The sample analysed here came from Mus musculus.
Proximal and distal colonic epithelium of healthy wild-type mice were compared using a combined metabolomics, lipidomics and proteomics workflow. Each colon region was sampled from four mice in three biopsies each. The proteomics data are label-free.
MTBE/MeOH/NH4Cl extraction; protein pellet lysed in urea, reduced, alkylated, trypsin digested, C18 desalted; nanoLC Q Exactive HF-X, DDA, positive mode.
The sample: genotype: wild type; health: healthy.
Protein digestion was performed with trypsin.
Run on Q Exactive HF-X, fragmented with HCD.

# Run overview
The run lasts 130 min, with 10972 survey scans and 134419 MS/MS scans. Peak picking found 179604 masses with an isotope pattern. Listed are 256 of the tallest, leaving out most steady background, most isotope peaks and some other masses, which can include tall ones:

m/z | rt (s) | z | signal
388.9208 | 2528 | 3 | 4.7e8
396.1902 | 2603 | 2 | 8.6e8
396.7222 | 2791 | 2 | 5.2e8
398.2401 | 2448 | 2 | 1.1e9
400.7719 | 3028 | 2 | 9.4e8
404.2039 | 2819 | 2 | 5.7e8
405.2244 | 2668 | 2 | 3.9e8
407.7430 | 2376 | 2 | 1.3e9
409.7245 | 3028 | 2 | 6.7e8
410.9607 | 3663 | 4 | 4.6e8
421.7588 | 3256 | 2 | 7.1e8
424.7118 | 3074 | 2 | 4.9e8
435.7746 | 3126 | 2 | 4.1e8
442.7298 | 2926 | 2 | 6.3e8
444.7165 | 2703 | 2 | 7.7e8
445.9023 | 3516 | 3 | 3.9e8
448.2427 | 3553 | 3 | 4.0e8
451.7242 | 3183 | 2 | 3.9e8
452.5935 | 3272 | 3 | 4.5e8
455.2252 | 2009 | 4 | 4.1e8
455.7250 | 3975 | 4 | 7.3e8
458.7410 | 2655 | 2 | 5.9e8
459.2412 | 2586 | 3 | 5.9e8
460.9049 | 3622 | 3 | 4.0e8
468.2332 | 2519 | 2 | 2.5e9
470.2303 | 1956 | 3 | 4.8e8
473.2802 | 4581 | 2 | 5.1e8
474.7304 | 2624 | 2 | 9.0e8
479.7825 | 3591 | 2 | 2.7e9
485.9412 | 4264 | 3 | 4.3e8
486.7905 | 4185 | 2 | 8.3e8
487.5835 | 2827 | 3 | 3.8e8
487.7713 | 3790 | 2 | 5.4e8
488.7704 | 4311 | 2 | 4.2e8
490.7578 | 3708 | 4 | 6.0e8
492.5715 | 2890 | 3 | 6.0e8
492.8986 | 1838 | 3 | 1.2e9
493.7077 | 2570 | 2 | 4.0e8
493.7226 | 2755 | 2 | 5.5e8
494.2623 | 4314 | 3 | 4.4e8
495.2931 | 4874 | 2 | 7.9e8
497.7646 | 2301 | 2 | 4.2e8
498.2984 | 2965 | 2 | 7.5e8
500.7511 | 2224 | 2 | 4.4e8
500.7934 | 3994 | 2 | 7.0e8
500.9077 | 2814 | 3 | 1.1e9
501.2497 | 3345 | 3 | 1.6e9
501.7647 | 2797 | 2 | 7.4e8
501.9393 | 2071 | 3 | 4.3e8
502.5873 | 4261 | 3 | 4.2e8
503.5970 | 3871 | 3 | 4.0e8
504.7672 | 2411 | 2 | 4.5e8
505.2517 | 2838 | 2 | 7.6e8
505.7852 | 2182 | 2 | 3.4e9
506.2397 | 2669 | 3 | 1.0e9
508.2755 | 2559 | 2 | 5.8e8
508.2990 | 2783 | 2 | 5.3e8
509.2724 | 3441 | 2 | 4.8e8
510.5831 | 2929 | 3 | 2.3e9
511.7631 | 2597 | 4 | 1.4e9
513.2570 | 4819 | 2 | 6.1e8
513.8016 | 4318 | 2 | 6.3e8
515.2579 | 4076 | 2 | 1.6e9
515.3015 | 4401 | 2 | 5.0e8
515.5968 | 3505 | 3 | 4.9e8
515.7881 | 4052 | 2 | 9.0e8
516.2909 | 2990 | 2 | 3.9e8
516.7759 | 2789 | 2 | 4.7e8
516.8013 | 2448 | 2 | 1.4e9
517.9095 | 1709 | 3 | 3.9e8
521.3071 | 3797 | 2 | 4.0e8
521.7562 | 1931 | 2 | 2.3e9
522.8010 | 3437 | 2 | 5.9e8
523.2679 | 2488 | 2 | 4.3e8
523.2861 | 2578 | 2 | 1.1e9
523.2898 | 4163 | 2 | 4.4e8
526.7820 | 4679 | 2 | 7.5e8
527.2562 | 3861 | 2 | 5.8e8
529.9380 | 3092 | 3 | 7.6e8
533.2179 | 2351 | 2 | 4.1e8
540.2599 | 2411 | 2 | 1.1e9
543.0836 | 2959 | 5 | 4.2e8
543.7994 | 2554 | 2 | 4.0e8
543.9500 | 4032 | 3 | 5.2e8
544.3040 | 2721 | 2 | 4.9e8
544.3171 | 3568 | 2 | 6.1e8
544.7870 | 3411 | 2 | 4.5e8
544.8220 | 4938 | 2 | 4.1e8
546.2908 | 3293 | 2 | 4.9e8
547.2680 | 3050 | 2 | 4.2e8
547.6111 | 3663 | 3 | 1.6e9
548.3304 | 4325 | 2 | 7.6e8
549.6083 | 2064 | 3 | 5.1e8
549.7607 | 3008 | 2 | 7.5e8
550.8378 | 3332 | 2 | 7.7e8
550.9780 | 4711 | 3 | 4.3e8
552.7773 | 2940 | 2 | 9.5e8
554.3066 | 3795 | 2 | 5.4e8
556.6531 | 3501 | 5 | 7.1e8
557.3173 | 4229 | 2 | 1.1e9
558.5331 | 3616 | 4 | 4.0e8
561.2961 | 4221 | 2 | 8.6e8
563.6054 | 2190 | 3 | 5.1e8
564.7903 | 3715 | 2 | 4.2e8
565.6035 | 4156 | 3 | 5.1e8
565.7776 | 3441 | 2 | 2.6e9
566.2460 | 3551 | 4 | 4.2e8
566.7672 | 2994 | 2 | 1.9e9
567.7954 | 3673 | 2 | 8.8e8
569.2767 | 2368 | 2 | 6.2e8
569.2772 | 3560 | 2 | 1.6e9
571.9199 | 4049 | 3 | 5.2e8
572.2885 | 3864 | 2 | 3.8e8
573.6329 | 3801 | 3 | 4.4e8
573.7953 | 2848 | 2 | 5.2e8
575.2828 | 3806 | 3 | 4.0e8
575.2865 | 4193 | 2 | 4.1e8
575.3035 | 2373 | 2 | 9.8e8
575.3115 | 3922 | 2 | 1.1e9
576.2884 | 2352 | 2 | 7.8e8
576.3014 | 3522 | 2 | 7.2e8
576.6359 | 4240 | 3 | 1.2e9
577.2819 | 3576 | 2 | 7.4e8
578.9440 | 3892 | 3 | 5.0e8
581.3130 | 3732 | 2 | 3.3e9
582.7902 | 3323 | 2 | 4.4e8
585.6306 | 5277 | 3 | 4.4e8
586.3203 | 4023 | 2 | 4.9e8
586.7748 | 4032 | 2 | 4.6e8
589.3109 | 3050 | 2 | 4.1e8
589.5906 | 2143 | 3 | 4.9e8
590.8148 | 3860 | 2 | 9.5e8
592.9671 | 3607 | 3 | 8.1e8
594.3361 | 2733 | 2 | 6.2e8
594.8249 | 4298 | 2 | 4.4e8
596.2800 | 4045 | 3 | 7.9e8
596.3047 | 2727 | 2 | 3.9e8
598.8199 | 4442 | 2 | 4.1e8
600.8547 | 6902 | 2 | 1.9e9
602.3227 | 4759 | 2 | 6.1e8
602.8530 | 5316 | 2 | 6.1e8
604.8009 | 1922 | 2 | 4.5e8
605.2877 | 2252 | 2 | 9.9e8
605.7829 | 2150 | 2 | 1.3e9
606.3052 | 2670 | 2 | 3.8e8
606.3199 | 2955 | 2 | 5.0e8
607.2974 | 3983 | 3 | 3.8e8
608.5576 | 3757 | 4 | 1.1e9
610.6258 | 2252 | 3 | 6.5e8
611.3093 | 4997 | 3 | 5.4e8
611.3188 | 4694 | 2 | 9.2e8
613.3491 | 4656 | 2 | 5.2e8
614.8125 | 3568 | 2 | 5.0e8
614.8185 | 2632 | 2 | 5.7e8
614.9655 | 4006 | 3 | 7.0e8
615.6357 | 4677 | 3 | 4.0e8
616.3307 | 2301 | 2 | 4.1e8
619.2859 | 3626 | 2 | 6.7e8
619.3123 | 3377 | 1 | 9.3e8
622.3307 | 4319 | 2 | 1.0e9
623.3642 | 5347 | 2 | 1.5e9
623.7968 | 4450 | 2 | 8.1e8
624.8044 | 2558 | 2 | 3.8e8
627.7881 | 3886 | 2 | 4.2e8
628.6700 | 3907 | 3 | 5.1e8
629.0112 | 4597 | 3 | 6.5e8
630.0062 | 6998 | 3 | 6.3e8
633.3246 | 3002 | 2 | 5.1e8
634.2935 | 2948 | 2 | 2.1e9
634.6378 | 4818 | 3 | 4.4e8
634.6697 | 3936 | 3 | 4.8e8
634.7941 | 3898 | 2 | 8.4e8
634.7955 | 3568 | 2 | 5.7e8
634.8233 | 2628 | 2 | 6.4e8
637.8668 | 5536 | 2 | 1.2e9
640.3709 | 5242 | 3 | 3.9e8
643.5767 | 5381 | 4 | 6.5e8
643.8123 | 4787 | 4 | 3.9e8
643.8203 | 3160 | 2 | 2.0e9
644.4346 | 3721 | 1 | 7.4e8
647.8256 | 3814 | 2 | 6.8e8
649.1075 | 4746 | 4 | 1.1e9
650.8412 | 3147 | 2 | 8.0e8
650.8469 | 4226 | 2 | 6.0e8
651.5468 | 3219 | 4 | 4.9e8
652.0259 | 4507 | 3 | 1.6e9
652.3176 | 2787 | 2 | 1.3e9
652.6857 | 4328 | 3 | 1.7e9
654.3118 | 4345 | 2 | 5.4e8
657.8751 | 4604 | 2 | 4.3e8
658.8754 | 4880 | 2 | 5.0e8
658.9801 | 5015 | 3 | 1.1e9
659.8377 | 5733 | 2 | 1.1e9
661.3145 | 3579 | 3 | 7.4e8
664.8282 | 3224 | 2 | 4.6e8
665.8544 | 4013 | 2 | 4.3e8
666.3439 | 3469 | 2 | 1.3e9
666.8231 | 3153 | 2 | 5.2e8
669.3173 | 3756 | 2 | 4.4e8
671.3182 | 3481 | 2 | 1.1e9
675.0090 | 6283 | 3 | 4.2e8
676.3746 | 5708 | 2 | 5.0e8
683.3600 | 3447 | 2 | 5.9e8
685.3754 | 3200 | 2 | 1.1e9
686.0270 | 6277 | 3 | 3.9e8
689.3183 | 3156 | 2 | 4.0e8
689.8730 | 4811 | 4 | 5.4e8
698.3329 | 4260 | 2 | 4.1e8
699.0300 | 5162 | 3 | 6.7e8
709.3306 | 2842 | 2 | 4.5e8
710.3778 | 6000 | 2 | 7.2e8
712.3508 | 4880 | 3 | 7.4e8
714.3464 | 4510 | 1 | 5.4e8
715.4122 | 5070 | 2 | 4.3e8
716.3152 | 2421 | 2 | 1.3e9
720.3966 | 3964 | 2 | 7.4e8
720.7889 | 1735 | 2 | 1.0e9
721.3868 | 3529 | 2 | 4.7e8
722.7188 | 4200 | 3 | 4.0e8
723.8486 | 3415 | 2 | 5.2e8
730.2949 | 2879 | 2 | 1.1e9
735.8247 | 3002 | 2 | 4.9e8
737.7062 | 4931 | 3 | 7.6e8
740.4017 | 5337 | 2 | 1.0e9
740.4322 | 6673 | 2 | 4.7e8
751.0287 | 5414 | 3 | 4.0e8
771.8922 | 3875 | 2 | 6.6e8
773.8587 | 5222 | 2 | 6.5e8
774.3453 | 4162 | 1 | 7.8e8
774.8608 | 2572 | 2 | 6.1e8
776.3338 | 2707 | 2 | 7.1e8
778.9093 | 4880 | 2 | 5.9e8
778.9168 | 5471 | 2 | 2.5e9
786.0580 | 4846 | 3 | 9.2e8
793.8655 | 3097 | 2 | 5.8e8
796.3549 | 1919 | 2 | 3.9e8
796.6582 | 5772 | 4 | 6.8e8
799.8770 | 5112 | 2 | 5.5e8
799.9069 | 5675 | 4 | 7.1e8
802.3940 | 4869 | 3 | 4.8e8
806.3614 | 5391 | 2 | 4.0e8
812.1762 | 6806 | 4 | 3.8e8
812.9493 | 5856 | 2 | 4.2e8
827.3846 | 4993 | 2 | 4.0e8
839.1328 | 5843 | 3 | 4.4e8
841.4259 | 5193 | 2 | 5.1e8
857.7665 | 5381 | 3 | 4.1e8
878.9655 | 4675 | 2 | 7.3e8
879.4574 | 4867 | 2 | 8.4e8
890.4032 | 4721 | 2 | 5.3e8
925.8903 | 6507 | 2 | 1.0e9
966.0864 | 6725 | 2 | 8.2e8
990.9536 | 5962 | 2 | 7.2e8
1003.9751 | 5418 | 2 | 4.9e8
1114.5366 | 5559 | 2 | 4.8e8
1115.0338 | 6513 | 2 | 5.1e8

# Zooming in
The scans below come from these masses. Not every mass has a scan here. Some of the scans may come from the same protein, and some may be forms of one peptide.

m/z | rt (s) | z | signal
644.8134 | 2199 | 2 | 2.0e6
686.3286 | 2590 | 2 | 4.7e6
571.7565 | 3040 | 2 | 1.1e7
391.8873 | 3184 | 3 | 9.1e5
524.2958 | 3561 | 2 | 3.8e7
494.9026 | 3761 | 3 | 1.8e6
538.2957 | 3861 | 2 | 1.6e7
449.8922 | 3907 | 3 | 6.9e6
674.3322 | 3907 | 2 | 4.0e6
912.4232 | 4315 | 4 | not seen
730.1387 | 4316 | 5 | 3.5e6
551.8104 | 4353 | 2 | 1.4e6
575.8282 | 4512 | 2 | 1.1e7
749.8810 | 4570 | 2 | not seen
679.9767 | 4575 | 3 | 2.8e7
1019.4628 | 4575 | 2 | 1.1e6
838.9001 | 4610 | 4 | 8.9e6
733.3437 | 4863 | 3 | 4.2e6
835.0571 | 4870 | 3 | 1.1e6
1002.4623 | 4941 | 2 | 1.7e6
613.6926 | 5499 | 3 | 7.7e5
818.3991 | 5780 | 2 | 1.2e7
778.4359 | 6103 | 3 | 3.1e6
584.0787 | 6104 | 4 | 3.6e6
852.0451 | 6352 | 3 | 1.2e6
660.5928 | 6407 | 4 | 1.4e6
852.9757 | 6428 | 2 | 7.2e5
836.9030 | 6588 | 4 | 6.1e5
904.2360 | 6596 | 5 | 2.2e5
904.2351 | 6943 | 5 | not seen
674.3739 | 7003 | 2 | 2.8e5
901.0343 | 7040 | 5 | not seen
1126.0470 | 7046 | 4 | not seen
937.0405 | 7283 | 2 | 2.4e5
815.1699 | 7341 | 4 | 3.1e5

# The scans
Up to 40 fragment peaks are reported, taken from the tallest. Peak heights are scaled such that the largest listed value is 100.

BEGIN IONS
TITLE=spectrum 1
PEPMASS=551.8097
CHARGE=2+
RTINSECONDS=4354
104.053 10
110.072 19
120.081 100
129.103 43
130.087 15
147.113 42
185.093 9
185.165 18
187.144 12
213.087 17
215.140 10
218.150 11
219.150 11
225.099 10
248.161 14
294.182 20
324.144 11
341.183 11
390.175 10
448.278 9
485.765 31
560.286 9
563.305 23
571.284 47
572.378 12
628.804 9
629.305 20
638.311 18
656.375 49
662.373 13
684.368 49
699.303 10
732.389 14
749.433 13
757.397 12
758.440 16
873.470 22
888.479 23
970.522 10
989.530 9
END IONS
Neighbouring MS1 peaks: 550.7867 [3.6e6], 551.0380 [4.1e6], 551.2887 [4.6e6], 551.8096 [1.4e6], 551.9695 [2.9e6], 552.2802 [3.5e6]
Fragment assignments: y6 = 732.389; y8 = 888.479; y9 = 989.530; b2 = 215.140; a2 = 187.144
Putative peptide: ITGVEDIISR [0.90]
Probable second peptide in the scan: ERDLGIPDGEAALVAK (3+, m/z 551.97): y1 = 147.113; y2 = 218.150; b5 = 571.284; y6 = 572.378; b6 = 684.368; y8 = 758.440; y9 = 873.470; y10 = 970.522

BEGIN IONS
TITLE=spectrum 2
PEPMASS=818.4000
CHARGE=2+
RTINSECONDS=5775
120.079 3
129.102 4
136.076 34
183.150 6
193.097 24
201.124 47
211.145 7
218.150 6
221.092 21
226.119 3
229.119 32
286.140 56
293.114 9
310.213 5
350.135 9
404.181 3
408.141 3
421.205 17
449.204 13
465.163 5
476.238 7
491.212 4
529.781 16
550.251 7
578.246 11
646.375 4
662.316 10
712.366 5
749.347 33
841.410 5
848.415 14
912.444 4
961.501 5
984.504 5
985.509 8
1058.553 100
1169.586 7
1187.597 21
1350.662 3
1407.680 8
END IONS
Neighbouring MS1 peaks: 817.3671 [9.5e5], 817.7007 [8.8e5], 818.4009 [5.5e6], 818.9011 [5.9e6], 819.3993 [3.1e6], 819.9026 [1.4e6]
Fragment assignments: y2 = 218.150; y4 = 476.238; y5 = 662.316; y6 = 749.347; y7 = 848.415; y8 = 961.501; y9 = 1058.553; y9++ = 529.781; y10 = 1187.597; y11 = 1350.662; y12 = 1407.680; b2 = 229.119; b3 = 286.140; b4 = 449.204; b5 = 578.246; y1-H2O = 129.102; y10-H2O = 1169.586; a2 = 201.124; a5 = 550.251; int(PL-CO) = 183.150; int(GY-CO) = 193.097; int(PL) = 211.145; int(GY) = 221.092; int(YE) = 293.114; int(PLV) = 310.213; int(GYE) = 350.135; int(PLVSWE) = 712.366; imm(Y) = 136.076
Putative peptide: DLGYEPLVSWEEAK [0.99]

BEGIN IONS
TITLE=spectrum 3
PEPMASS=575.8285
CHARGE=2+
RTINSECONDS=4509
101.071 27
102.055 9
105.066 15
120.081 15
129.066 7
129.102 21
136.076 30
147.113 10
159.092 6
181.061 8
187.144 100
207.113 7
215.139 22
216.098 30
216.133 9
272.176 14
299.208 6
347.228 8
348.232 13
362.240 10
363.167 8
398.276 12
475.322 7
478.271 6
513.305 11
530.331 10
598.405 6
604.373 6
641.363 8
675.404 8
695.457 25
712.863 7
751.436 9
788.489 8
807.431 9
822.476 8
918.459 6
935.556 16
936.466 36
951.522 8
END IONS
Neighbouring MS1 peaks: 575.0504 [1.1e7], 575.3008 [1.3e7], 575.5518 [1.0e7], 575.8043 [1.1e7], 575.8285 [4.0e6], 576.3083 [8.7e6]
Fragment assignments: y1 = 147.113; y6 = 675.404; y7 = 788.489; y8 = 935.556; b2 = 216.098; b3 = 363.167; y1-H2O = 129.102; imm(Q) = 101.071; imm(F) = 120.081
Putative peptide: SQFLSNTIIK [0.90]
Probable second peptide in the scan: KGIVDQSQQAYQEAFEISKK (4+, m/z 575.05): b3 = 299.208; y3 = 362.240; b4 = 398.276; y4 = 475.322; b5 = 513.305; b6 = 641.363; y6 = 751.436; y7 = 822.476; y8 = 951.522

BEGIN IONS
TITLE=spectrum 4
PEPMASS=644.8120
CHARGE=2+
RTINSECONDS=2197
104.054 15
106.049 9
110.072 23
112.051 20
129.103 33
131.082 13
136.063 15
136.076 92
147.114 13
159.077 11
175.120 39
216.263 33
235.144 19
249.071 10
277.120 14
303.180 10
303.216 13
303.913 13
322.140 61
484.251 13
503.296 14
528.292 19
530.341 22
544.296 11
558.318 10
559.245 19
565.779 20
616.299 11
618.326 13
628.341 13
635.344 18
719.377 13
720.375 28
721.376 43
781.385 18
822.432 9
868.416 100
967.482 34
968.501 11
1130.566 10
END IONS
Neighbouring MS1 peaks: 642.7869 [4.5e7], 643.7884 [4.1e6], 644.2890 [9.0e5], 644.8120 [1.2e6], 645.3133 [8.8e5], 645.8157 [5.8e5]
Fragment assignments: y1 = 175.120; y2 = 303.216; y4 = 503.296; y5 = 618.326; y6 = 781.385; y7 = 868.416; y8 = 967.482; y8++ = 484.251; y9 = 1130.566; y9++ = 565.779; b2 = 159.077; b3 = 322.140; a2 = 131.082; imm(Y) = 136.076
Putative peptide: SAYVSYDAEKR [0.99]

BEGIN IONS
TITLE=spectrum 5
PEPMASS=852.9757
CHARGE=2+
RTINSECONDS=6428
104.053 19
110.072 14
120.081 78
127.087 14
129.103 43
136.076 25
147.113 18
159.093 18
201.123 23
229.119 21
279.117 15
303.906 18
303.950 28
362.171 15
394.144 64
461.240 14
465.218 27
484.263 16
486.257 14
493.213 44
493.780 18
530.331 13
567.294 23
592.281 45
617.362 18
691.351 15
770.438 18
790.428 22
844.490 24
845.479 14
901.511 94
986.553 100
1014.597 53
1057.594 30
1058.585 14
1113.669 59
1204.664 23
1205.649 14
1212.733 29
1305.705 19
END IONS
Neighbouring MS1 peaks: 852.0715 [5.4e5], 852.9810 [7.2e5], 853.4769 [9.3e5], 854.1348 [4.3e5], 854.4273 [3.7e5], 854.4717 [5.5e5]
Fragment assignments: y1 = 147.113; y6 = 530.331; y7 = 617.362; y10 = 844.490; y11 = 901.511; y12 = 1014.597; y13 = 1113.669; y14 = 1212.733; b2 = 279.117; b3 = 394.144; b4 = 493.213; b5 = 592.281; b6 = 691.351; y1-H2O = 129.103; y2-NH3 = 201.123; y9-NH3 = 770.438; a4 = 465.218; int(FDV) = 362.171; int(FDVV) = 461.240; imm(M) = 104.053; imm(F) = 120.081
Putative peptide: MFDVVVIGGGISGLAAAK [0.99]

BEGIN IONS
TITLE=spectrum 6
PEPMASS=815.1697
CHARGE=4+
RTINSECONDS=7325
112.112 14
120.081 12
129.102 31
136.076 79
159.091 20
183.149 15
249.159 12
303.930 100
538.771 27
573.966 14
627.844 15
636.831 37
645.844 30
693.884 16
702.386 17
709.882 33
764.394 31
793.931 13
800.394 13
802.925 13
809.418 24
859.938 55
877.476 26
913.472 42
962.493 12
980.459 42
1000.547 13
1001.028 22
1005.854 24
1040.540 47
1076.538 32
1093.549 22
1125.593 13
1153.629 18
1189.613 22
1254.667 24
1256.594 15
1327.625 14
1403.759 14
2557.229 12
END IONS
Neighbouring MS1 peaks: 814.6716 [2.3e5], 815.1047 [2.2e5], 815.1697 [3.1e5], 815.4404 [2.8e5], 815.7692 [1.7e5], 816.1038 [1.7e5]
Fragment assignments: y7 = 980.459; y8 = 1093.549; y9 = 1256.594; y10 = 1327.625; b10 = 1125.593; b13++ = 709.882; b14++ = 802.925; b15++ = 859.938; b18++ = 1000.547; y8-NH3++ = 538.771; b14-H2O++ = 793.931; imm(F) = 120.081; imm(Y) = 136.076; imm(W) = 159.091
Putative peptide: GKTYPFRGAFPPVWNPLAYLDYNNLWR isolated at M+2 [0.90]

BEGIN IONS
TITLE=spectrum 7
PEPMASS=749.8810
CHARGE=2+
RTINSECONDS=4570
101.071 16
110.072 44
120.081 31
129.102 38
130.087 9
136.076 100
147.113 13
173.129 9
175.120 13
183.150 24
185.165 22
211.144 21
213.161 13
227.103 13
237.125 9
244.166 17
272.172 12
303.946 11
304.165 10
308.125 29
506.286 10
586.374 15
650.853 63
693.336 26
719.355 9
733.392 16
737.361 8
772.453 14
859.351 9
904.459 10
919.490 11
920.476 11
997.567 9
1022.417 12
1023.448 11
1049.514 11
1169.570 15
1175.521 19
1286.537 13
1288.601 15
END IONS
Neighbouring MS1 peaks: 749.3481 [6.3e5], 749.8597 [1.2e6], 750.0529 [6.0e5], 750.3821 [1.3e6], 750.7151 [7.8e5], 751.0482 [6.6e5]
Fragment assignments: y1 = 175.120; y2 = 272.172; y4 = 506.286; y10 = 1175.521; y11 = 1288.601; y12++ = 693.336; b2 = 211.144; a2 = 183.150; imm(H) = 110.072; imm(Y) = 136.076
Putative peptide: LPLGGYDYNPHPR [0.99]

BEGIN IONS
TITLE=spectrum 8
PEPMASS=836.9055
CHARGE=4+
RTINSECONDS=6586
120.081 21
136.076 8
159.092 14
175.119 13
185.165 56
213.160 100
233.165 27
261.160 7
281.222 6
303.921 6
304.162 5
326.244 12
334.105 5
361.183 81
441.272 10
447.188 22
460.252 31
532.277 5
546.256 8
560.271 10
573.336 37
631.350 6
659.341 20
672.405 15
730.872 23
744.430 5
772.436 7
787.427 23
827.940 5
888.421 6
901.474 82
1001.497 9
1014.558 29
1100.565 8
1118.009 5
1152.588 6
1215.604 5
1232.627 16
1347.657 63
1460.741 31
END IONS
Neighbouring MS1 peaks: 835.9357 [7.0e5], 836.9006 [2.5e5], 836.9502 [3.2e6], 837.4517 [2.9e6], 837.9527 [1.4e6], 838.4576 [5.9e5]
Fragment assignments: b2 = 261.160; y18-H2O++ = 1001.497; a2 = 233.165; imm(F) = 120.081; imm(Y) = 136.076
Putative peptide: FINDYGTHYITSGTMGGIYEYVMVLDKEK [0.60] or none of these [0.40]

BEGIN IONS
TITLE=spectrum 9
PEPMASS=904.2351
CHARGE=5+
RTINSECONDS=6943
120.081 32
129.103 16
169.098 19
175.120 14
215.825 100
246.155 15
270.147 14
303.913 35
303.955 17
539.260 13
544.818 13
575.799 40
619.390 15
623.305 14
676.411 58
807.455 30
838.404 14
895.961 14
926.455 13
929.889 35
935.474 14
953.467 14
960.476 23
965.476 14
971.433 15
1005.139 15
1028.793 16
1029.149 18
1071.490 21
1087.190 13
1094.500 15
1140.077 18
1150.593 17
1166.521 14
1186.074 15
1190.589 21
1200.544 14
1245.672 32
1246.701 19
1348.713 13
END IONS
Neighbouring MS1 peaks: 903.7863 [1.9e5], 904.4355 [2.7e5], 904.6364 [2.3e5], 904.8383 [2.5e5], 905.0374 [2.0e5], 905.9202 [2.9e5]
Fragment assignments: y1 = 175.120; y2 = 246.155; y5 = 619.390; y6 = 676.411; y7 = 807.455; y10++ = 544.818; y18++ = 960.476; b2++ = 129.103; b15++ = 929.889; imm(F) = 120.081
Putative peptide: KKDYC[+57.0215]GC[+57.0215]M[+15.9949]IIEDEEAPISITLDDTKPDGSMPAIMGFILAR [0.60] or none of these [0.40]

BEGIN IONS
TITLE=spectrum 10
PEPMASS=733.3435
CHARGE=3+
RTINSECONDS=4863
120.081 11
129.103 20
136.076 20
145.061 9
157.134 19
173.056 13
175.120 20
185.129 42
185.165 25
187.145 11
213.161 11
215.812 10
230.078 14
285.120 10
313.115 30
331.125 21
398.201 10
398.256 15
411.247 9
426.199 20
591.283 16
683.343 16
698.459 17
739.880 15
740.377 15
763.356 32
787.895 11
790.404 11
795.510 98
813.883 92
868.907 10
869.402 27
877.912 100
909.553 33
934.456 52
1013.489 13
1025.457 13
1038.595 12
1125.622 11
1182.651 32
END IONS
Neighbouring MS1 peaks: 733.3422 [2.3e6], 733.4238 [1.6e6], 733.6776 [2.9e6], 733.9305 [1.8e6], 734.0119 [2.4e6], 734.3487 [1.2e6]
Fragment assignments: y1 = 175.120; y8 = 1025.457; y9++ = 591.283; y11++ = 683.343; y12++ = 763.356; y13++ = 813.883; y14++ = 877.912; y15++ = 934.456; y17++ = 1013.489; b2 = 173.056; b3 = 230.078; b4 = 331.125; y14-H2O++ = 868.907; y14-NH3++ = 869.402; b4-H2O = 313.115; b5-H2O = 426.199; a2 = 145.061; int(AL-CO) = 157.134; int(AL) = 185.129; imm(Y) = 136.076
Putative peptide: N[+0.9840]GGTLQTC[+57.0215]ALRPMC[+57.0215]IYGER [0.98]

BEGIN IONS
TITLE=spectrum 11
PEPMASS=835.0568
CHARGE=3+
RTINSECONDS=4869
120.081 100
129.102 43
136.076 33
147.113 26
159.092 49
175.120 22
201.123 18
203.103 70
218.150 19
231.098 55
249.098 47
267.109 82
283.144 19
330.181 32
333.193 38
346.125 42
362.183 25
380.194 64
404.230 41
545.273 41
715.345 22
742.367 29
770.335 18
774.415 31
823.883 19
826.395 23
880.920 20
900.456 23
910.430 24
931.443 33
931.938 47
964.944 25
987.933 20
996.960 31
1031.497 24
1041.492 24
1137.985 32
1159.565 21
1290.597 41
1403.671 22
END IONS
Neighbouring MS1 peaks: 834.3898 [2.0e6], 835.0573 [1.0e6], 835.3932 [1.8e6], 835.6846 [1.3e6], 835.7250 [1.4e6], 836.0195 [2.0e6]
Fragment assignments: y1 = 175.120; y8 = 774.415; y15++ = 742.367; y17++ = 880.920; y18++ = 931.443; y19++ = 996.960; b2 = 201.123; b3-H2O = 330.181; imm(F) = 120.081; imm(Y) = 136.076; y18++ isotope = 931.938
Putative peptide: ISFYMTNYGEEGTHVGSAAALER [0.90]
Probable second peptide in the scan: EHIMQMLQNPDWK (2+, m/z 835.40): y1 = 147.113; b2 = 267.109; y2 = 333.193; b3 = 380.194; y4 = 545.273; b6 = 770.335; y7 = 900.456; y8 = 1031.497; y9 = 1159.565; y10 = 1290.597

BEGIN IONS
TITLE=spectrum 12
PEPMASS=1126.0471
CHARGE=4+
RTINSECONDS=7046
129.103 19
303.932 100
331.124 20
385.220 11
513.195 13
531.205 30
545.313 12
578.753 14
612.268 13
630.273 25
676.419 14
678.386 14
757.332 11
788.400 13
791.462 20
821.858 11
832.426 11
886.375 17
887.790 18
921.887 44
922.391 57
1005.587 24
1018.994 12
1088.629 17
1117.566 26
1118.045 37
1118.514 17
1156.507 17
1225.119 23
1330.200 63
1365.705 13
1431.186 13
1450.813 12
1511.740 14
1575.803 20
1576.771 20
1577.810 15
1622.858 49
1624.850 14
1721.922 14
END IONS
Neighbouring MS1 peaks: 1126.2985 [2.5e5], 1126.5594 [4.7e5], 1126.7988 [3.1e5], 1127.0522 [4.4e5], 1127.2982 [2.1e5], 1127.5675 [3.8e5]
Fragment assignments: y6 = 676.419; y10 = 1088.629; y15 = 1575.803; y15++ = 788.400; y23++ = 1225.119; y25++ = 1330.200; y26++ = 1365.705; b2++ = 129.103; b9 = 1156.507; b9++ = 578.753; b12++ = 757.332; b13++ = 821.858; b14++ = 886.375; b15++ = 921.887; b8-H2O++ = 513.195; b19-NH3++ = 1118.514; b15++ isotope = 922.391
Putative peptide: KKDYC[+57.0215]GC[+57.0215]MIIEDEEAPISITLDDTKPDGSMPAIMGFILAR [0.90]

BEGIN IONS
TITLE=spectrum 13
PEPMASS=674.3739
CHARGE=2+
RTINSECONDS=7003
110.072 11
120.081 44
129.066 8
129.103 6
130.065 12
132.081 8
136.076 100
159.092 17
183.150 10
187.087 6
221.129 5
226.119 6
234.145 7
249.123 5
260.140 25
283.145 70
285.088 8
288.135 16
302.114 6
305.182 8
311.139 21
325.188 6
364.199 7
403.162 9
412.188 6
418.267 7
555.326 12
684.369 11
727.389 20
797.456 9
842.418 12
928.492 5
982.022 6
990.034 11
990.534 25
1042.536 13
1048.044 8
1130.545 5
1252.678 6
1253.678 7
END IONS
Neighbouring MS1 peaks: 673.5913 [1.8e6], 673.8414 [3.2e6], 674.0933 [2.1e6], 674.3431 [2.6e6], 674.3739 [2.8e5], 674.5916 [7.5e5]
Fragment assignments: none made
Putative peptide: unassigned
A peptide near this m/z would explain some peaks: YFTWDPTRFPQPLNMLEHLASK (4+, m/z 673.59): y2 = 234.145; y3 = 305.182; b2 = 311.139; b3 = 412.188; y4 = 418.267; y5 = 555.326; y6 = 684.369; y7 = 797.456; y8 = 928.492; y9 = 1042.536; y11 = 1252.678

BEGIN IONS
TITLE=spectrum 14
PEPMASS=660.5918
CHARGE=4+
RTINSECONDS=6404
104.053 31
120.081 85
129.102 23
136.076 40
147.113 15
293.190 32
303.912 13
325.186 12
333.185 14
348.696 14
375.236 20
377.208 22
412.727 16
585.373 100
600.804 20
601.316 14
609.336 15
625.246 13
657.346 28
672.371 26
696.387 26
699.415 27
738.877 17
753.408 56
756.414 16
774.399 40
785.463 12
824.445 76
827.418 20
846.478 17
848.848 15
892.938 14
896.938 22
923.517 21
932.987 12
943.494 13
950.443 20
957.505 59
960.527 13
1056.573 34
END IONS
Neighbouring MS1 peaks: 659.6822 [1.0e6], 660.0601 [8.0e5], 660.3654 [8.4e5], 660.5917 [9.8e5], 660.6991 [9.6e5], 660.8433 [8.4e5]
Fragment assignments: y3 = 375.236; y5 = 585.373; y5++ = 293.190; y6 = 699.415; y7 = 846.478; y8 = 960.527; b5 = 657.346; b6 = 756.414; b10++ = 600.804; b12++ = 738.877; b13++ = 774.399; b15++ = 896.938; y8-NH3 = 943.494; int(NPI) = 325.186; imm(M) = 104.053; imm(F) = 120.081; imm(Y) = 136.076
Putative peptide: KRGWEVLESDLYAMNFNPIISR isolated at M+1 [0.90]

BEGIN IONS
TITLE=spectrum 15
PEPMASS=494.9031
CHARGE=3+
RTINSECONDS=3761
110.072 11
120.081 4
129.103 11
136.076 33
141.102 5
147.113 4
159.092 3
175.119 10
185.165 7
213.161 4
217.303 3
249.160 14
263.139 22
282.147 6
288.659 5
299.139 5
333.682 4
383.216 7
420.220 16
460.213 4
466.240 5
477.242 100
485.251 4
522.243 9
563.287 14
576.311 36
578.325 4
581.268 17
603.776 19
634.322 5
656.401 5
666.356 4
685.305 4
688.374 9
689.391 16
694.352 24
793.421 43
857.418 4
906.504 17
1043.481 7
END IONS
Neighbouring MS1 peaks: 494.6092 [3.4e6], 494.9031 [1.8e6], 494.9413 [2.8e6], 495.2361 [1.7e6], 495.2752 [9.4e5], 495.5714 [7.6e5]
Fragment assignments: y1 = 175.119; y3 = 485.251; y6 = 857.418; y8 = 1043.481; y8++ = 522.243; y9++ = 603.776; y10++ = 685.305; a2 = 249.160; imm(F) = 120.081; imm(Y) = 136.076
Putative peptide: LYYGEDEKYFR [0.99]
Probable second peptide in the scan: SQIHDIVLVGGSTR (3+, m/z 494.61): y4 = 420.220; b4 = 466.240; y5 = 477.242; y6 = 576.311; b5 = 581.268; y7 = 689.391; b6 = 694.352; b7 = 793.421; b8 = 906.504

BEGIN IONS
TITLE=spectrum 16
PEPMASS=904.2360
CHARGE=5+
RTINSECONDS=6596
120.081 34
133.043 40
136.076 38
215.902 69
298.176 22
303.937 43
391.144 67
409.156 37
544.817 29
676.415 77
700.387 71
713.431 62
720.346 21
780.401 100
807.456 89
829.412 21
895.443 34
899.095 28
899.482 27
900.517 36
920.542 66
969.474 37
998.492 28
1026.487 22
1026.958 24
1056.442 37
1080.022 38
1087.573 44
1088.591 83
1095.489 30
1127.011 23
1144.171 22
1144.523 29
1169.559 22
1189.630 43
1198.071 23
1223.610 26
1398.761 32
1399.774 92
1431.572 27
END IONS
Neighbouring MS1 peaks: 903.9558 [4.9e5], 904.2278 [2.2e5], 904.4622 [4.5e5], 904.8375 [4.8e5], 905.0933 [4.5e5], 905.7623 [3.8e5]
Fragment assignments: y6 = 676.415; y7 = 807.456; y8 = 920.542; y10++ = 544.817; b17++ = 1026.958; b19++ = 1127.011; int(PIS) = 298.176; imm(F) = 120.081; imm(C(cam)) = 133.043; imm(Y) = 136.076
Putative peptide: KKDYC[+57.0215]GC[+57.0215]MIIEDEEAPISITLDDTKPDGSM[+15.9949]PAIMGFILAR [0.55] or none of these [0.45]

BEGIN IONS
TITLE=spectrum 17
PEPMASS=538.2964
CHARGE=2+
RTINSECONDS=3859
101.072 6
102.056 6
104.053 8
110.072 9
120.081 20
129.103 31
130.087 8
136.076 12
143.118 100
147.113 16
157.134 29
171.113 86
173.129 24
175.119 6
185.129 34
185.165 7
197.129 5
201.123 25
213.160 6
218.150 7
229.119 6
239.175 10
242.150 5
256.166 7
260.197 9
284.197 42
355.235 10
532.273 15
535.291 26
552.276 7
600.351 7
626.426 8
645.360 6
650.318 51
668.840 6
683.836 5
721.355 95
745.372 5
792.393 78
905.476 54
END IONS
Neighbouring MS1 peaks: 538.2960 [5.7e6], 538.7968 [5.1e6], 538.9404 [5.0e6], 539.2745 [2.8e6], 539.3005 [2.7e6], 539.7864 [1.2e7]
Fragment assignments: y1 = 147.113; y2 = 260.197; y5 = 535.291; y6 = 650.318; y7 = 721.355; y8 = 792.393; y9 = 905.476; b2 = 171.113; b3 = 284.197; b4 = 355.235; y1-H2O = 129.103; y1-NH3 = 130.087; a2 = 143.118; int(LA-CO) = 157.134; int(LA) = 185.129; int(VL-CO) = 185.165; int(VL) = 213.160; int(LAA) = 256.166; imm(M) = 104.053
Putative peptide: AVLAAN[+0.9840]GSMLK [0.99]

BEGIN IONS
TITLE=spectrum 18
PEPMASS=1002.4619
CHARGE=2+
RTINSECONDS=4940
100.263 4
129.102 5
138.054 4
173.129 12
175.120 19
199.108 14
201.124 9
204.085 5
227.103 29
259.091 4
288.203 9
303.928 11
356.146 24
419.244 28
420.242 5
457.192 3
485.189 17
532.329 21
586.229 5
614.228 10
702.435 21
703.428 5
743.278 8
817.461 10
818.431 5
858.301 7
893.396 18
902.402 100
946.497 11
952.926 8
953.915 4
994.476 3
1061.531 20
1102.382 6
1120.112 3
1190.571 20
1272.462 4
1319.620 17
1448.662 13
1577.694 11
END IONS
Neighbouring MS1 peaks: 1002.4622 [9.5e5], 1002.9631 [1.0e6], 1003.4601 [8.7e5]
Fragment assignments: y1 = 175.120; y2 = 288.203; y3 = 419.244; y4 = 532.329; y6 = 702.435; y7 = 817.461; y8 = 946.497; y9 = 1061.531; y10 = 1190.571; y11 = 1319.620; y12 = 1448.662; y13 = 1577.694; y15++ = 902.402; y16++ = 952.926; b2 = 201.124; y15-H2O++ = 893.396; a2 = 173.129; int(TP) = 199.108; int(PE) = 227.103; int(EE) = 259.091; int(PEE) = 356.146; int(TPEE) = 457.192; int(PEEE) = 485.189; int(PEEEE) = 614.228; int(PEEEEE) = 743.278
Putative peptide: VTPEEEEEDEDGIIMIR [0.99]

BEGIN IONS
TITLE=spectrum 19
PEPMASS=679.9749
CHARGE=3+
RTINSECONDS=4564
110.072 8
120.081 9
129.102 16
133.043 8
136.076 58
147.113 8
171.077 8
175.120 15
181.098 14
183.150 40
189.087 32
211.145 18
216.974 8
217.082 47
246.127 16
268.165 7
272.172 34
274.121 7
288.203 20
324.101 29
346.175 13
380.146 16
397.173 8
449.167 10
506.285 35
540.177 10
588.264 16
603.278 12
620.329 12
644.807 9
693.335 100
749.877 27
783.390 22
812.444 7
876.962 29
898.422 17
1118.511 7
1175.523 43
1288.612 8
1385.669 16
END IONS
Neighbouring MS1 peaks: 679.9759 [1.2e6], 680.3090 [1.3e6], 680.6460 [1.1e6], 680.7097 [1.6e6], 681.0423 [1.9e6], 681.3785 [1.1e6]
Against scan 7, this peptide measures about 539.16 Da heavier. The peaks in common include that scan's y1, y2, y4, y10, y11 and y12++.
Fragment assignments: y1 = 175.120; y2 = 272.172; y4 = 506.285; y5 = 620.329; y6 = 783.390; y7 = 898.422; y9 = 1118.511; y10 = 1175.523; y10++ = 588.264; y11 = 1288.612; y11++ = 644.807; y12 = 1385.669; y12++ = 693.335; y13++ = 749.877; b2 = 217.082; b3 = 380.146; b4 = 540.177; a2 = 189.087; int(LP-CO) = 183.150; int(LP) = 211.145; int(C[+57.0215]L-CO) = 246.127; int(PLG) = 268.165; int(C[+57.0215]L) = 274.121; int(YC[+57.0215]) = 324.101; int(PLGGYD) = 603.278; imm(H) = 110.072; imm(C(cam)) = 133.043; imm(Y) = 136.076
Putative peptide: SEYC[+57.0215]LPLGGYDYNPHPR [0.99]

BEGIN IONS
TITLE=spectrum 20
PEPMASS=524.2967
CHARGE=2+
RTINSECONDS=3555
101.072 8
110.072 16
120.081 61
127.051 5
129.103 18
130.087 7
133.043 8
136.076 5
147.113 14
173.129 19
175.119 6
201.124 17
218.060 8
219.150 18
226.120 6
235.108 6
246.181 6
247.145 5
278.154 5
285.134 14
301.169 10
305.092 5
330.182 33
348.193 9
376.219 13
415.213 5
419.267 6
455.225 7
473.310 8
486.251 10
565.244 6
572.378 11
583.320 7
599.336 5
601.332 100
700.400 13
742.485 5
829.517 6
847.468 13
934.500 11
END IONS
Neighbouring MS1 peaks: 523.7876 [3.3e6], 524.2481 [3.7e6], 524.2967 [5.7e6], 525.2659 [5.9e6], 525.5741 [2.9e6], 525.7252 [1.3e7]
Fragment assignments: y1 = 147.113; y3 = 376.219; y5 = 601.332; y5++ = 301.169; y6 = 700.400; y7 = 847.468; y8 = 934.500; b2 = 201.124; b3 = 348.193; y1-H2O = 129.103; y1-NH3 = 130.087; y5-H2O = 583.320; b3-H2O = 330.182; a2 = 173.129; int(FV-CO) = 219.150; int(PQ) = 226.120; int(SF) = 235.108; int(FV) = 247.145; int(PQTQ) = 455.225; imm(Q) = 101.072; imm(F) = 120.081
Putative peptide: LSFVPQTQK [0.99]
Probable second peptide in the scan: C[+57.0215]GSGIVGAVVK (2+, m/z 523.79): b2 = 218.060; y2 = 246.181; b3 = 305.092; y5 = 473.310; y6 = 572.378; y8 = 742.485; y9 = 829.517

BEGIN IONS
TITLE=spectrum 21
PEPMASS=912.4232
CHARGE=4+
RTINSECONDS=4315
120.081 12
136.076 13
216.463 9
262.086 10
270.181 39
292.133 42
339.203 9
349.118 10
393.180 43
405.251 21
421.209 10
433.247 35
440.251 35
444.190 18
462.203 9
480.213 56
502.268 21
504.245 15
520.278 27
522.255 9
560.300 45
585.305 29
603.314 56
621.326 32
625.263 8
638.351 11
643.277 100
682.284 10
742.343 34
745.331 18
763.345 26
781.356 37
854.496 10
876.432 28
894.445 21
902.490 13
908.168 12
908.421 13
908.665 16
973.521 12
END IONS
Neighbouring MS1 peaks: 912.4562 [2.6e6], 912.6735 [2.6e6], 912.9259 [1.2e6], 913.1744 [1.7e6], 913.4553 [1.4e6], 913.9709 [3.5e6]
Fragment assignments: y4 = 560.300; y7 = 902.490; y8 = 973.521; b7 = 854.496; y10-H2O++ = 603.314; parent-NH3++++ = 908.168; imm(F) = 120.081; imm(Y) = 136.076; parent-NH3++++ isotope = 908.421; parent-NH3++++ 2nd isotope = 908.665
Putative peptide: RYNPPIIHQGFQDTSSDC[+57.0215]C[+57.0215]FSYATQIPC[+57.0215]KR [0.60] or none of these [0.40]

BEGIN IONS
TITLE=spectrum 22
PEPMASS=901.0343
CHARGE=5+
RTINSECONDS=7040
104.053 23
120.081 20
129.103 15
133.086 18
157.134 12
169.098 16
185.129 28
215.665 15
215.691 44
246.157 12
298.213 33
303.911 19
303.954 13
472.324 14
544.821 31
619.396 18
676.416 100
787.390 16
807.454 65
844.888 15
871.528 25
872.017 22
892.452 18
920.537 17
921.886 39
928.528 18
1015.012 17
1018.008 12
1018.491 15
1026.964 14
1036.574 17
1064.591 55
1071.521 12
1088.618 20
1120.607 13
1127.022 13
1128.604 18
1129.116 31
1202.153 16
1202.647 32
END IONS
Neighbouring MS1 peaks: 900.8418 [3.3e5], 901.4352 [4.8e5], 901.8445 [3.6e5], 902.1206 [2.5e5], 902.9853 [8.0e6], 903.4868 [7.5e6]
The same neutral mass as scan 12, at another charge and at about the same time. The peaks in common include scan 12's b2++, b15++, y6 and y10.
Fragment assignments: y2 = 246.157; y4 = 472.324; y5 = 619.396; y6 = 676.416; y7 = 807.454; y8 = 920.537; y10 = 1088.618; y10++ = 544.821; y19++ = 1018.008; b2++ = 129.103; b15++ = 921.886; b17++ = 1026.964; b19++ = 1127.022; y11-NH3 = 1202.647; int(AI-CO) = 157.134; int(AP) = 169.098; int(AI) = 185.129; int(ILA) = 298.213; imm(M) = 104.053; imm(F) = 120.081
Putative peptide: KKDYC[+57.0215]GC[+57.0215]MIIEDEEAPISITLDDTKPDGSMPAIMGFILAR [0.90]

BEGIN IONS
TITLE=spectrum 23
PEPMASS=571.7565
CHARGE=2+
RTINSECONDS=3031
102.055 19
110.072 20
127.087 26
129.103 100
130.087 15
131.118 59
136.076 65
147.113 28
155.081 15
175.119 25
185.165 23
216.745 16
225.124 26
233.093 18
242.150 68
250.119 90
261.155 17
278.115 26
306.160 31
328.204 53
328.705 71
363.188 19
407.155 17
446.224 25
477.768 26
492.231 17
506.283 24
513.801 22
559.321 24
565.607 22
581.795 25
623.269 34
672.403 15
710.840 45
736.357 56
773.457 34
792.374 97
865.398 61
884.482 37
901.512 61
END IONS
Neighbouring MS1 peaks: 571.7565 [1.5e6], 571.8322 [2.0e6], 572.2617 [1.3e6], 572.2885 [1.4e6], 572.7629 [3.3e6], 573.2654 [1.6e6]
Fragment assignments: y1 = 147.113; y3 = 363.188; y4 = 492.231; y5 = 623.269; y6 = 736.357; y7 = 865.398; b2 = 278.115; b3 = 407.155; y1-H2O = 129.103; y1-NH3 = 130.087; a2 = 250.119; imm(E) = 102.055; imm(Y) = 136.076
Putative peptide: NYELMESEK [0.99]
Probable second peptide in the scan: LQQTLNALNK (2+, m/z 571.83): b2 = 242.150; y2 = 261.155; y5 = 559.321; y6 = 672.403; y7 = 773.457; y8 = 901.512

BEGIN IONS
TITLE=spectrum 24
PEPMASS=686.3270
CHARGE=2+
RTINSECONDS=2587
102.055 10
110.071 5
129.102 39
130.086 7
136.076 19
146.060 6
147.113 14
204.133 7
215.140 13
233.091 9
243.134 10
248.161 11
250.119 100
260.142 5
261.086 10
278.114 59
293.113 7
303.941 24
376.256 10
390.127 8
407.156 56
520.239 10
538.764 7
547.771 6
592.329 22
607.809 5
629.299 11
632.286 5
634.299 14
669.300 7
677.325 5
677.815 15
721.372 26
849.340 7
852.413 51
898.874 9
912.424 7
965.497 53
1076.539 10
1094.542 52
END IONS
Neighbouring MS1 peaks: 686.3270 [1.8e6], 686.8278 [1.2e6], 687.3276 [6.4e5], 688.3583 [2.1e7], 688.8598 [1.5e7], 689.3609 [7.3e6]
Against scan 23, this peptide measures about 229.14 Da heavier. The peaks in common include that scan's b2, b3 and y1. Moved by the same mass: scan 23's y3 to 592.329 (y5 here), y4 to 721.372 (y6 here), y5 to 852.413 (y7 here), y6 to 965.497 (y8 here), y7 to 1094.542 (y9 here).
Fragment assignments: y1 = 147.113; y2 = 248.161; y3 = 376.256; y5 = 592.329; y6 = 721.372; y7 = 852.413; y8 = 965.497; y9 = 1094.542; y9++ = 547.771; y10++ = 629.299; b2 = 278.114; b3 = 407.156; b4 = 520.239; y1-H2O = 129.102; y1-NH3 = 130.086; y9-H2O = 1076.539; y9-H2O++ = 538.764; b2-NH3 = 261.086; b3-NH3 = 390.127; b7-H2O = 849.340; a2 = 250.119; parent-H2O++ = 677.325; parent-NH3++ = 677.815; int(EL-CO) = 215.140; int(EL) = 243.134; int(YE) = 293.113; imm(E) = 102.055; imm(Y) = 136.076
Putative peptide: NYELMESEKTK [0.99]

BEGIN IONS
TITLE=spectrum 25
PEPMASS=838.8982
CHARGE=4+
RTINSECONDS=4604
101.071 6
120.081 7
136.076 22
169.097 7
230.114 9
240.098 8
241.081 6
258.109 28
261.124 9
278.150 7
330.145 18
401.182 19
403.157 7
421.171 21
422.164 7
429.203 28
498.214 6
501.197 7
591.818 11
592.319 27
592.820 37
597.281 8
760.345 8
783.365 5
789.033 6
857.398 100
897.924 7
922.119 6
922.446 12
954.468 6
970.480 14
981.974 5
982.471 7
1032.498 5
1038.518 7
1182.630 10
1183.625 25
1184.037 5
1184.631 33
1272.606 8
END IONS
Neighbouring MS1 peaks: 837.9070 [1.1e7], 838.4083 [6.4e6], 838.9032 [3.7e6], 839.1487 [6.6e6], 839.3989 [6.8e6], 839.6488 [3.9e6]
Fragment assignments: y3 = 498.214; y4 = 597.281; y5 = 760.345; y6 = 857.398; y6++ = 429.203; y7 = 970.480; y10 = 1272.606; y24+++ = 922.119; y27+++ = 1032.498; b2 = 258.109; b3 = 421.171; y20-NH3++ = 1184.037; b2-H2O = 240.098; b2-NH3 = 241.081; b3-H2O = 403.157; b4-NH3 = 501.197; a1 = 101.071; a2 = 230.114; int(PA) = 169.097; int(YP) = 261.124; imm(Y) = 136.076; y24+++ isotope = 922.446
Putative peptide: QEYPAPSPVNSHVSSHSLYSSQLPYVC[+57.0215]YR [0.90]

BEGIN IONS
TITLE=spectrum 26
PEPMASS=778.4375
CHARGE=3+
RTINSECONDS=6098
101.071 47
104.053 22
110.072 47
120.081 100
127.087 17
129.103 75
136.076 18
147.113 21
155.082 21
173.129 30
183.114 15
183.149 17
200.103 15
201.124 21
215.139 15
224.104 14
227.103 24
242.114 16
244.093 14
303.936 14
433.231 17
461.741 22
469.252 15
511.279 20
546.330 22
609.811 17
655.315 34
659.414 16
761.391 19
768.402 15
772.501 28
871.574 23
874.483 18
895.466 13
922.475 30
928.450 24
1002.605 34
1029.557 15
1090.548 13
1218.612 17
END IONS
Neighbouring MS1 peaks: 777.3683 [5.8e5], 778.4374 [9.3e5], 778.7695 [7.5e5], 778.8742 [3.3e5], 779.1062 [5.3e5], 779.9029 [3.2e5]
Fragment assignments: y1 = 147.113; y5 = 546.330; y6 = 659.414; y7 = 772.501; y8 = 871.574; y9 = 1002.605; y20++ = 1029.557; b8 = 761.391; b9 = 874.483; b11 = 1090.548; b12 = 1218.612; b12++ = 609.811; y1-H2O = 129.103; imm(Q) = 101.071; imm(M) = 104.053; imm(F) = 120.081
Putative peptide: KFVGGSGQISEQIMVLLGDKVK [0.99]

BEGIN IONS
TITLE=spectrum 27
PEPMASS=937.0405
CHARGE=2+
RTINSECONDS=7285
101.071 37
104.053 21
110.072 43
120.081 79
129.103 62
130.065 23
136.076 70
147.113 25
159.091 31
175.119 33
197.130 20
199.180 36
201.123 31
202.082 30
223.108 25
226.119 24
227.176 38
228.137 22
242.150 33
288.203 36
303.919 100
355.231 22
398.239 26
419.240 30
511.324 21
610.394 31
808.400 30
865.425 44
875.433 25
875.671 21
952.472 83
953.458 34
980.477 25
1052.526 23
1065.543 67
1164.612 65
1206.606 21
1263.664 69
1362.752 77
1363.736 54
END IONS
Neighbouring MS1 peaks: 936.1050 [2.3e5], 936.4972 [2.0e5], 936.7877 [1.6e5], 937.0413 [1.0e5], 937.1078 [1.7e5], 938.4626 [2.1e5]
Fragment assignments: y1 = 175.119; y3 = 419.240; y6 = 808.400; y7 = 865.425; y8 = 952.472; y9 = 1065.543; y10 = 1164.612; y11 = 1263.664; y12 = 1362.752; b2 = 227.176; b3 = 355.231; b5 = 511.324; b6 = 610.394; a2 = 199.180; int(LS) = 201.123; int(LQ) = 242.150; int(LQGV) = 398.239; imm(Q) = 101.071; imm(F) = 120.081
Putative peptide: ILQGVVVVLSGFQNPFR [0.99]

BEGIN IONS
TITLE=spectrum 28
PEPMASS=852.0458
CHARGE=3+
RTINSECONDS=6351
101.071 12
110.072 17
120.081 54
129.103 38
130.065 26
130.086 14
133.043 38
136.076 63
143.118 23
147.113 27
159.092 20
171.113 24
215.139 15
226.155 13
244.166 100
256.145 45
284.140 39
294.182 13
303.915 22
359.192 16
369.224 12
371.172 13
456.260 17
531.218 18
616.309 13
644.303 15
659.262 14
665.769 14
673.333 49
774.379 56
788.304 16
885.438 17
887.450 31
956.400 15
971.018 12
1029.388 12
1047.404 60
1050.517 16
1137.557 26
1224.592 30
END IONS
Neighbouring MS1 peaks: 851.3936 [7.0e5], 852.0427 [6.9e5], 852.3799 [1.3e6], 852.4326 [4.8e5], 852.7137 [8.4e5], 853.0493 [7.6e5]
Fragment assignments: y1 = 147.113; y2 = 244.166; y3 = 359.192; y5 = 616.309; y6 = 673.333; y7 = 774.379; y9 = 1050.517; y10 = 1137.557; y11 = 1224.592; b5 = 659.262; b6 = 788.304; b8 = 1047.404; b10++ = 665.769; y1-H2O = 129.103; y1-NH3 = 130.086; y2-H2O = 226.155; b8-H2O = 1029.388; int(LT) = 215.139; int(PW-CO) = 256.145; int(PW) = 284.140; int(PWS) = 371.172; imm(H) = 110.072; imm(F) = 120.081; imm(C(cam)) = 133.043; imm(Y) = 136.076; imm(W) = 159.092
Putative peptide: ENMHFEVC[+57.0215]PWSSYLTGAWDPK [0.99]

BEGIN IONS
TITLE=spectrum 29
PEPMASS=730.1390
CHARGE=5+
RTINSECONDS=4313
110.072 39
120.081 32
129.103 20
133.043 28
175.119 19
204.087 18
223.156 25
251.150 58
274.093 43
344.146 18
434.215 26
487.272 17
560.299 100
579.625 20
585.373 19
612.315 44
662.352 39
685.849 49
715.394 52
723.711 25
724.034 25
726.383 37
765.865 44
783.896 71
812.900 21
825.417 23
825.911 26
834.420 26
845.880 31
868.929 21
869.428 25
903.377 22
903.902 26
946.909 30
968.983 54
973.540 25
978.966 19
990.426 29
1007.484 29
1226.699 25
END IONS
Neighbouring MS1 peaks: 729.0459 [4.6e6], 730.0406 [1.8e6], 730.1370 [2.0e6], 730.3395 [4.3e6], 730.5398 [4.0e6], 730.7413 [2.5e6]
Fragment assignments: y1 = 175.119; y4 = 560.299; y8++ = 487.272; y10++ = 612.315; y11++ = 685.849; y12++ = 765.865; y13++ = 845.880; y15++ = 946.909; y16++ = 990.426; b3 = 434.215; b11++ = 662.352; b12++ = 726.383; b13++ = 783.896; b14++ = 834.420; b17++ = 978.966; b14-H2O++ = 825.417; b14-NH3++ = 825.911; b15-H2O++ = 868.929; b15-NH3++ = 869.428; int(IH-CO) = 223.156; int(IH) = 251.150; imm(H) = 110.072; imm(F) = 120.081; imm(C(cam)) = 133.043
Putative peptide: RYNPPIIHQGFQDTSSDC[+57.0215]C[+57.0215]FSYATQIPC[+57.0215]KR [0.90]

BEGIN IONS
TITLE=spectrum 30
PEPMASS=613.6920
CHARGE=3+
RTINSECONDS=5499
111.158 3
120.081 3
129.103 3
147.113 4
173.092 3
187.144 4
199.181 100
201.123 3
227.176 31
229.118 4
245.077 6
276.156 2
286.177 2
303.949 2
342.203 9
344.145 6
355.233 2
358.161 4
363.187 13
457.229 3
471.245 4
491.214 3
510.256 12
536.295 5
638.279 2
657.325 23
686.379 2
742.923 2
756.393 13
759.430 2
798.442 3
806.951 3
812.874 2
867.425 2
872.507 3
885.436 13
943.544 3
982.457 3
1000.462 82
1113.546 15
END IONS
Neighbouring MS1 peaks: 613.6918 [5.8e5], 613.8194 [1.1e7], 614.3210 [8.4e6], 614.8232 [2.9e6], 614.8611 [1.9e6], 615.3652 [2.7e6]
Fragment assignments: y11++ = 686.379; y12++ = 742.923; y13++ = 806.951; b2 = 227.176; b3 = 355.233; y6-H2O = 756.393; y13-NH3++ = 798.442; a2 = 199.181; int(DLE) = 358.161
Putative peptide: IIQLLVQEKDLEEIR [0.60] or none of these [0.40]
Probable second peptide in the scan: LLDEVFFSEK (2+, m/z 613.82): y1 = 147.113; y2 = 276.156; b3 = 342.203; y3 = 363.187; b4 = 471.245; y4 = 510.256; y5 = 657.325; y7 = 885.436; y8 = 1000.462; y9 = 1113.546

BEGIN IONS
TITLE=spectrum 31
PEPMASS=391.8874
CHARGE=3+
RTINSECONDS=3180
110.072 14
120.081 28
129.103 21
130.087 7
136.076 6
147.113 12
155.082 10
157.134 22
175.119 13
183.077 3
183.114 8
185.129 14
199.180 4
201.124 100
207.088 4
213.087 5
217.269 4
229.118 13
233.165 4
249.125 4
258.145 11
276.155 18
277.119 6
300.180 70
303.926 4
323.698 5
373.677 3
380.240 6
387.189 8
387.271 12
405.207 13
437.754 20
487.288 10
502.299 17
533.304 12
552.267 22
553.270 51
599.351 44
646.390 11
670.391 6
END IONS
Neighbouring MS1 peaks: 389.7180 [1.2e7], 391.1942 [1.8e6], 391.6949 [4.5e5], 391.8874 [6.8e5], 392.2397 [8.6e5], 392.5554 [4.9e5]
Fragment assignments: y1 = 175.119; y3 = 405.207; y4 = 533.304; y5 = 646.390; y5++ = 323.698; y6++ = 380.240; y7++ = 437.754; y8++ = 487.288; b2-H2O = 183.077
Putative peptide: EAVDILKTER [0.90]

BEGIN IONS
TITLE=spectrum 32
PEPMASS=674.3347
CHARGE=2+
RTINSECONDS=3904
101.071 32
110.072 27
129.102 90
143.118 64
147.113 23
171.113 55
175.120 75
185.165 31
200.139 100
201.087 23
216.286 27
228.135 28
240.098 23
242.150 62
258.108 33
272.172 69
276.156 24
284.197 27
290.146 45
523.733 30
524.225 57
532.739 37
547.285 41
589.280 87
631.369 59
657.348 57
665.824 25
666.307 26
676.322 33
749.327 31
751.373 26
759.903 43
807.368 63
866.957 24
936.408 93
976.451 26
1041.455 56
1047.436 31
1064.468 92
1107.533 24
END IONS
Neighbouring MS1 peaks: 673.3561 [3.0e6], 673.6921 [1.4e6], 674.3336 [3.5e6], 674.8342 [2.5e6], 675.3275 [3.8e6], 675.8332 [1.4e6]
Fragment assignments: y1 = 175.120; y2 = 290.146; y4 = 547.285; y5 = 676.322; y6 = 807.368; y7 = 936.408; y8 = 1064.468; y8++ = 532.739; y9++ = 589.280; b2 = 171.113; b3 = 284.197; y8-NH3 = 1047.436; y8-H2O++ = 523.733; y8-NH3++ = 524.225; a2 = 143.118; parent-NH3++ = 665.824; int(QE-H2O) = 240.098; int(IQ) = 242.150; int(QE) = 258.108; imm(Q) = 101.071
Putative peptide: GLIQEMEKEDR [0.99]

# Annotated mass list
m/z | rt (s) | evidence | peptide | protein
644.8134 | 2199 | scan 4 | SAYVSYDAEKR | Tmem106b
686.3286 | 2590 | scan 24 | NYELMESEKTK | Erlin2
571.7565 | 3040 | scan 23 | NYELMESEK | Erlin2
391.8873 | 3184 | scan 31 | EAVDILKTER | Ada
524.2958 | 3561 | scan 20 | LSFVPQTQK | Synpo2
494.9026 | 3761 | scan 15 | LYYGEDEKYFR | C8a
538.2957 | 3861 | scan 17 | AVLAAN[+0.9840]GSMLK | Hsd3b3 (or a close relative)
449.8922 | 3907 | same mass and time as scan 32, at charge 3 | GLIQEMEKEDR | Ccl6
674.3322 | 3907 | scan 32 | GLIQEMEKEDR | Ccl6
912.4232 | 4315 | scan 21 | RYNPPIIHQGFQDTSSDC[+57.0215]C[+57.0215]FSYATQIPC[+57.0215]KR (uncertain) | Ccl6, if the peptide is right
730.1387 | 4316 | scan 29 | RYNPPIIHQGFQDTSSDC[+57.0215]C[+57.0215]FSYATQIPC[+57.0215]KR | Ccl6
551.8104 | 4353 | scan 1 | ITGVEDIISR | C8a
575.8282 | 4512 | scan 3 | SQFLSNTIIK | Hsd3b3
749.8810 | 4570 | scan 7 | LPLGGYDYNPHPR | Synpo2
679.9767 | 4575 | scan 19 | SEYC[+57.0215]LPLGGYDYNPHPR | Synpo2
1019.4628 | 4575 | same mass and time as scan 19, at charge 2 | SEYC[+57.0215]LPLGGYDYNPHPR | Synpo2
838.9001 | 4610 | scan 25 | QEYPAPSPVNSHVSSHSLYSSQLPYVC[+57.0215]YR | Synpo2
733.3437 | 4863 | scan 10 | N[+0.9840]GGTLQTC[+57.0215]ALRPMC[+57.0215]IYGER | Hsd3b3 (or a close relative)
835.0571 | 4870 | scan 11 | ISFYMTNYGEEGTHVGSAAALER | Bckdha
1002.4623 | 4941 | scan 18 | VTPEEEEEDEDGIIMIR | Slc9a1
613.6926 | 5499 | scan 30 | IIQLLVQEKDLEEIR (uncertain) | Hsd3b3, if the peptide is right
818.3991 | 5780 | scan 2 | DLGYEPLVSWEEAK | Hsd3b3 (or a close relative)
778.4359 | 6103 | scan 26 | KFVGGSGQISEQIMVLLGDKVK | Maoa
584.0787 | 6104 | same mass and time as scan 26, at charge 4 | KFVGGSGQISEQIMVLLGDKVK | Maoa
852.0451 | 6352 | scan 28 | ENMHFEVC[+57.0215]PWSSYLTGAWDPK | Ada
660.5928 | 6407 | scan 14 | KRGWEVLESDLYAMNFNPIISR isolated at M+1 | Nqo1
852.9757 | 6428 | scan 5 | MFDVVVIGGGISGLAAAK | Maoa
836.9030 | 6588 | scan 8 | FINDYGTHYITSGTMGGIYEYVMVLDKEK (uncertain) | C8a, if the peptide is right
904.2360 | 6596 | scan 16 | KKDYC[+57.0215]GC[+57.0215]MIIEDEEAPISITLDDTKPDGSM[+15.9949]PAIMGFILAR (uncertain) | Maoa, if the peptide is right
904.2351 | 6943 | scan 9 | KKDYC[+57.0215]GC[+57.0215]M[+15.9949]IIEDEEAPISITLDDTKPDGSMPAIMGFILAR (uncertain) | Maoa, if the peptide is right
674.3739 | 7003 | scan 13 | unassigned | -
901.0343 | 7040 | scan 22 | KKDYC[+57.0215]GC[+57.0215]MIIEDEEAPISITLDDTKPDGSMPAIMGFILAR | Maoa
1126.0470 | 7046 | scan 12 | KKDYC[+57.0215]GC[+57.0215]MIIEDEEAPISITLDDTKPDGSMPAIMGFILAR | Maoa
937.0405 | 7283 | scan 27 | ILQGVVVVLSGFQNPFR | Xrcc1
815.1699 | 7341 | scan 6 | GKTYPFRGAFPPVWNPLAYLDYNNLWR isolated at M+2 | Maoa

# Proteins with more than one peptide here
- Scans 1 and 15: 2 peptides of Complement component C8 alpha chain (C8a, Q8K182). These scans cover residues 197-207 and 413-422 of its 587 residues. Scan 8 may belong here too.
- Scans 2, 3, 10 and 17: 4 peptides of 3 beta-hydroxysteroid dehydrogenase/Delta 5-->4-isomerase type 3 (Hsd3b3, P26150). These scans cover residues 165-204 and 337-350 of its 373 residues. 3 of the peptides could also come from a close relative. Scan 30 may belong here too.
- Scans 5, 6, 12, 22 and 26: 4 peptides of Amine oxidase [flavin-containing] A (Maoa, Q64133). These scans cover residues 13-30, 103-129, 218-239 and 317-356 of its 526 residues. Scans 9 and 16 may belong here too.
- Scans 7, 19, 20 and 25: 4 peptides of Synaptopodin-2 (Synpo2, E9Q1U2). These scans cover residues 1174-1182, 1191-1219 and 1235-1251 of its 1257 residues.
- Scans 23 and 24: 2 peptides of Erlin-2 (Erlin2, Q8BFZ9). These scans cover residues 182-192 of its 340 residues.
- Scans 28 and 31: 2 peptides of Adenosine deaminase (Ada, P03958). These scans cover residues 226-235 and 255-275 of its 352 residues.
- Scans 29 and 32: 2 peptides of C-C motif chemokine 6 (Ccl6, P27784). These scans cover residues 22-62 of its 116 residues. Scan 21 may belong here too.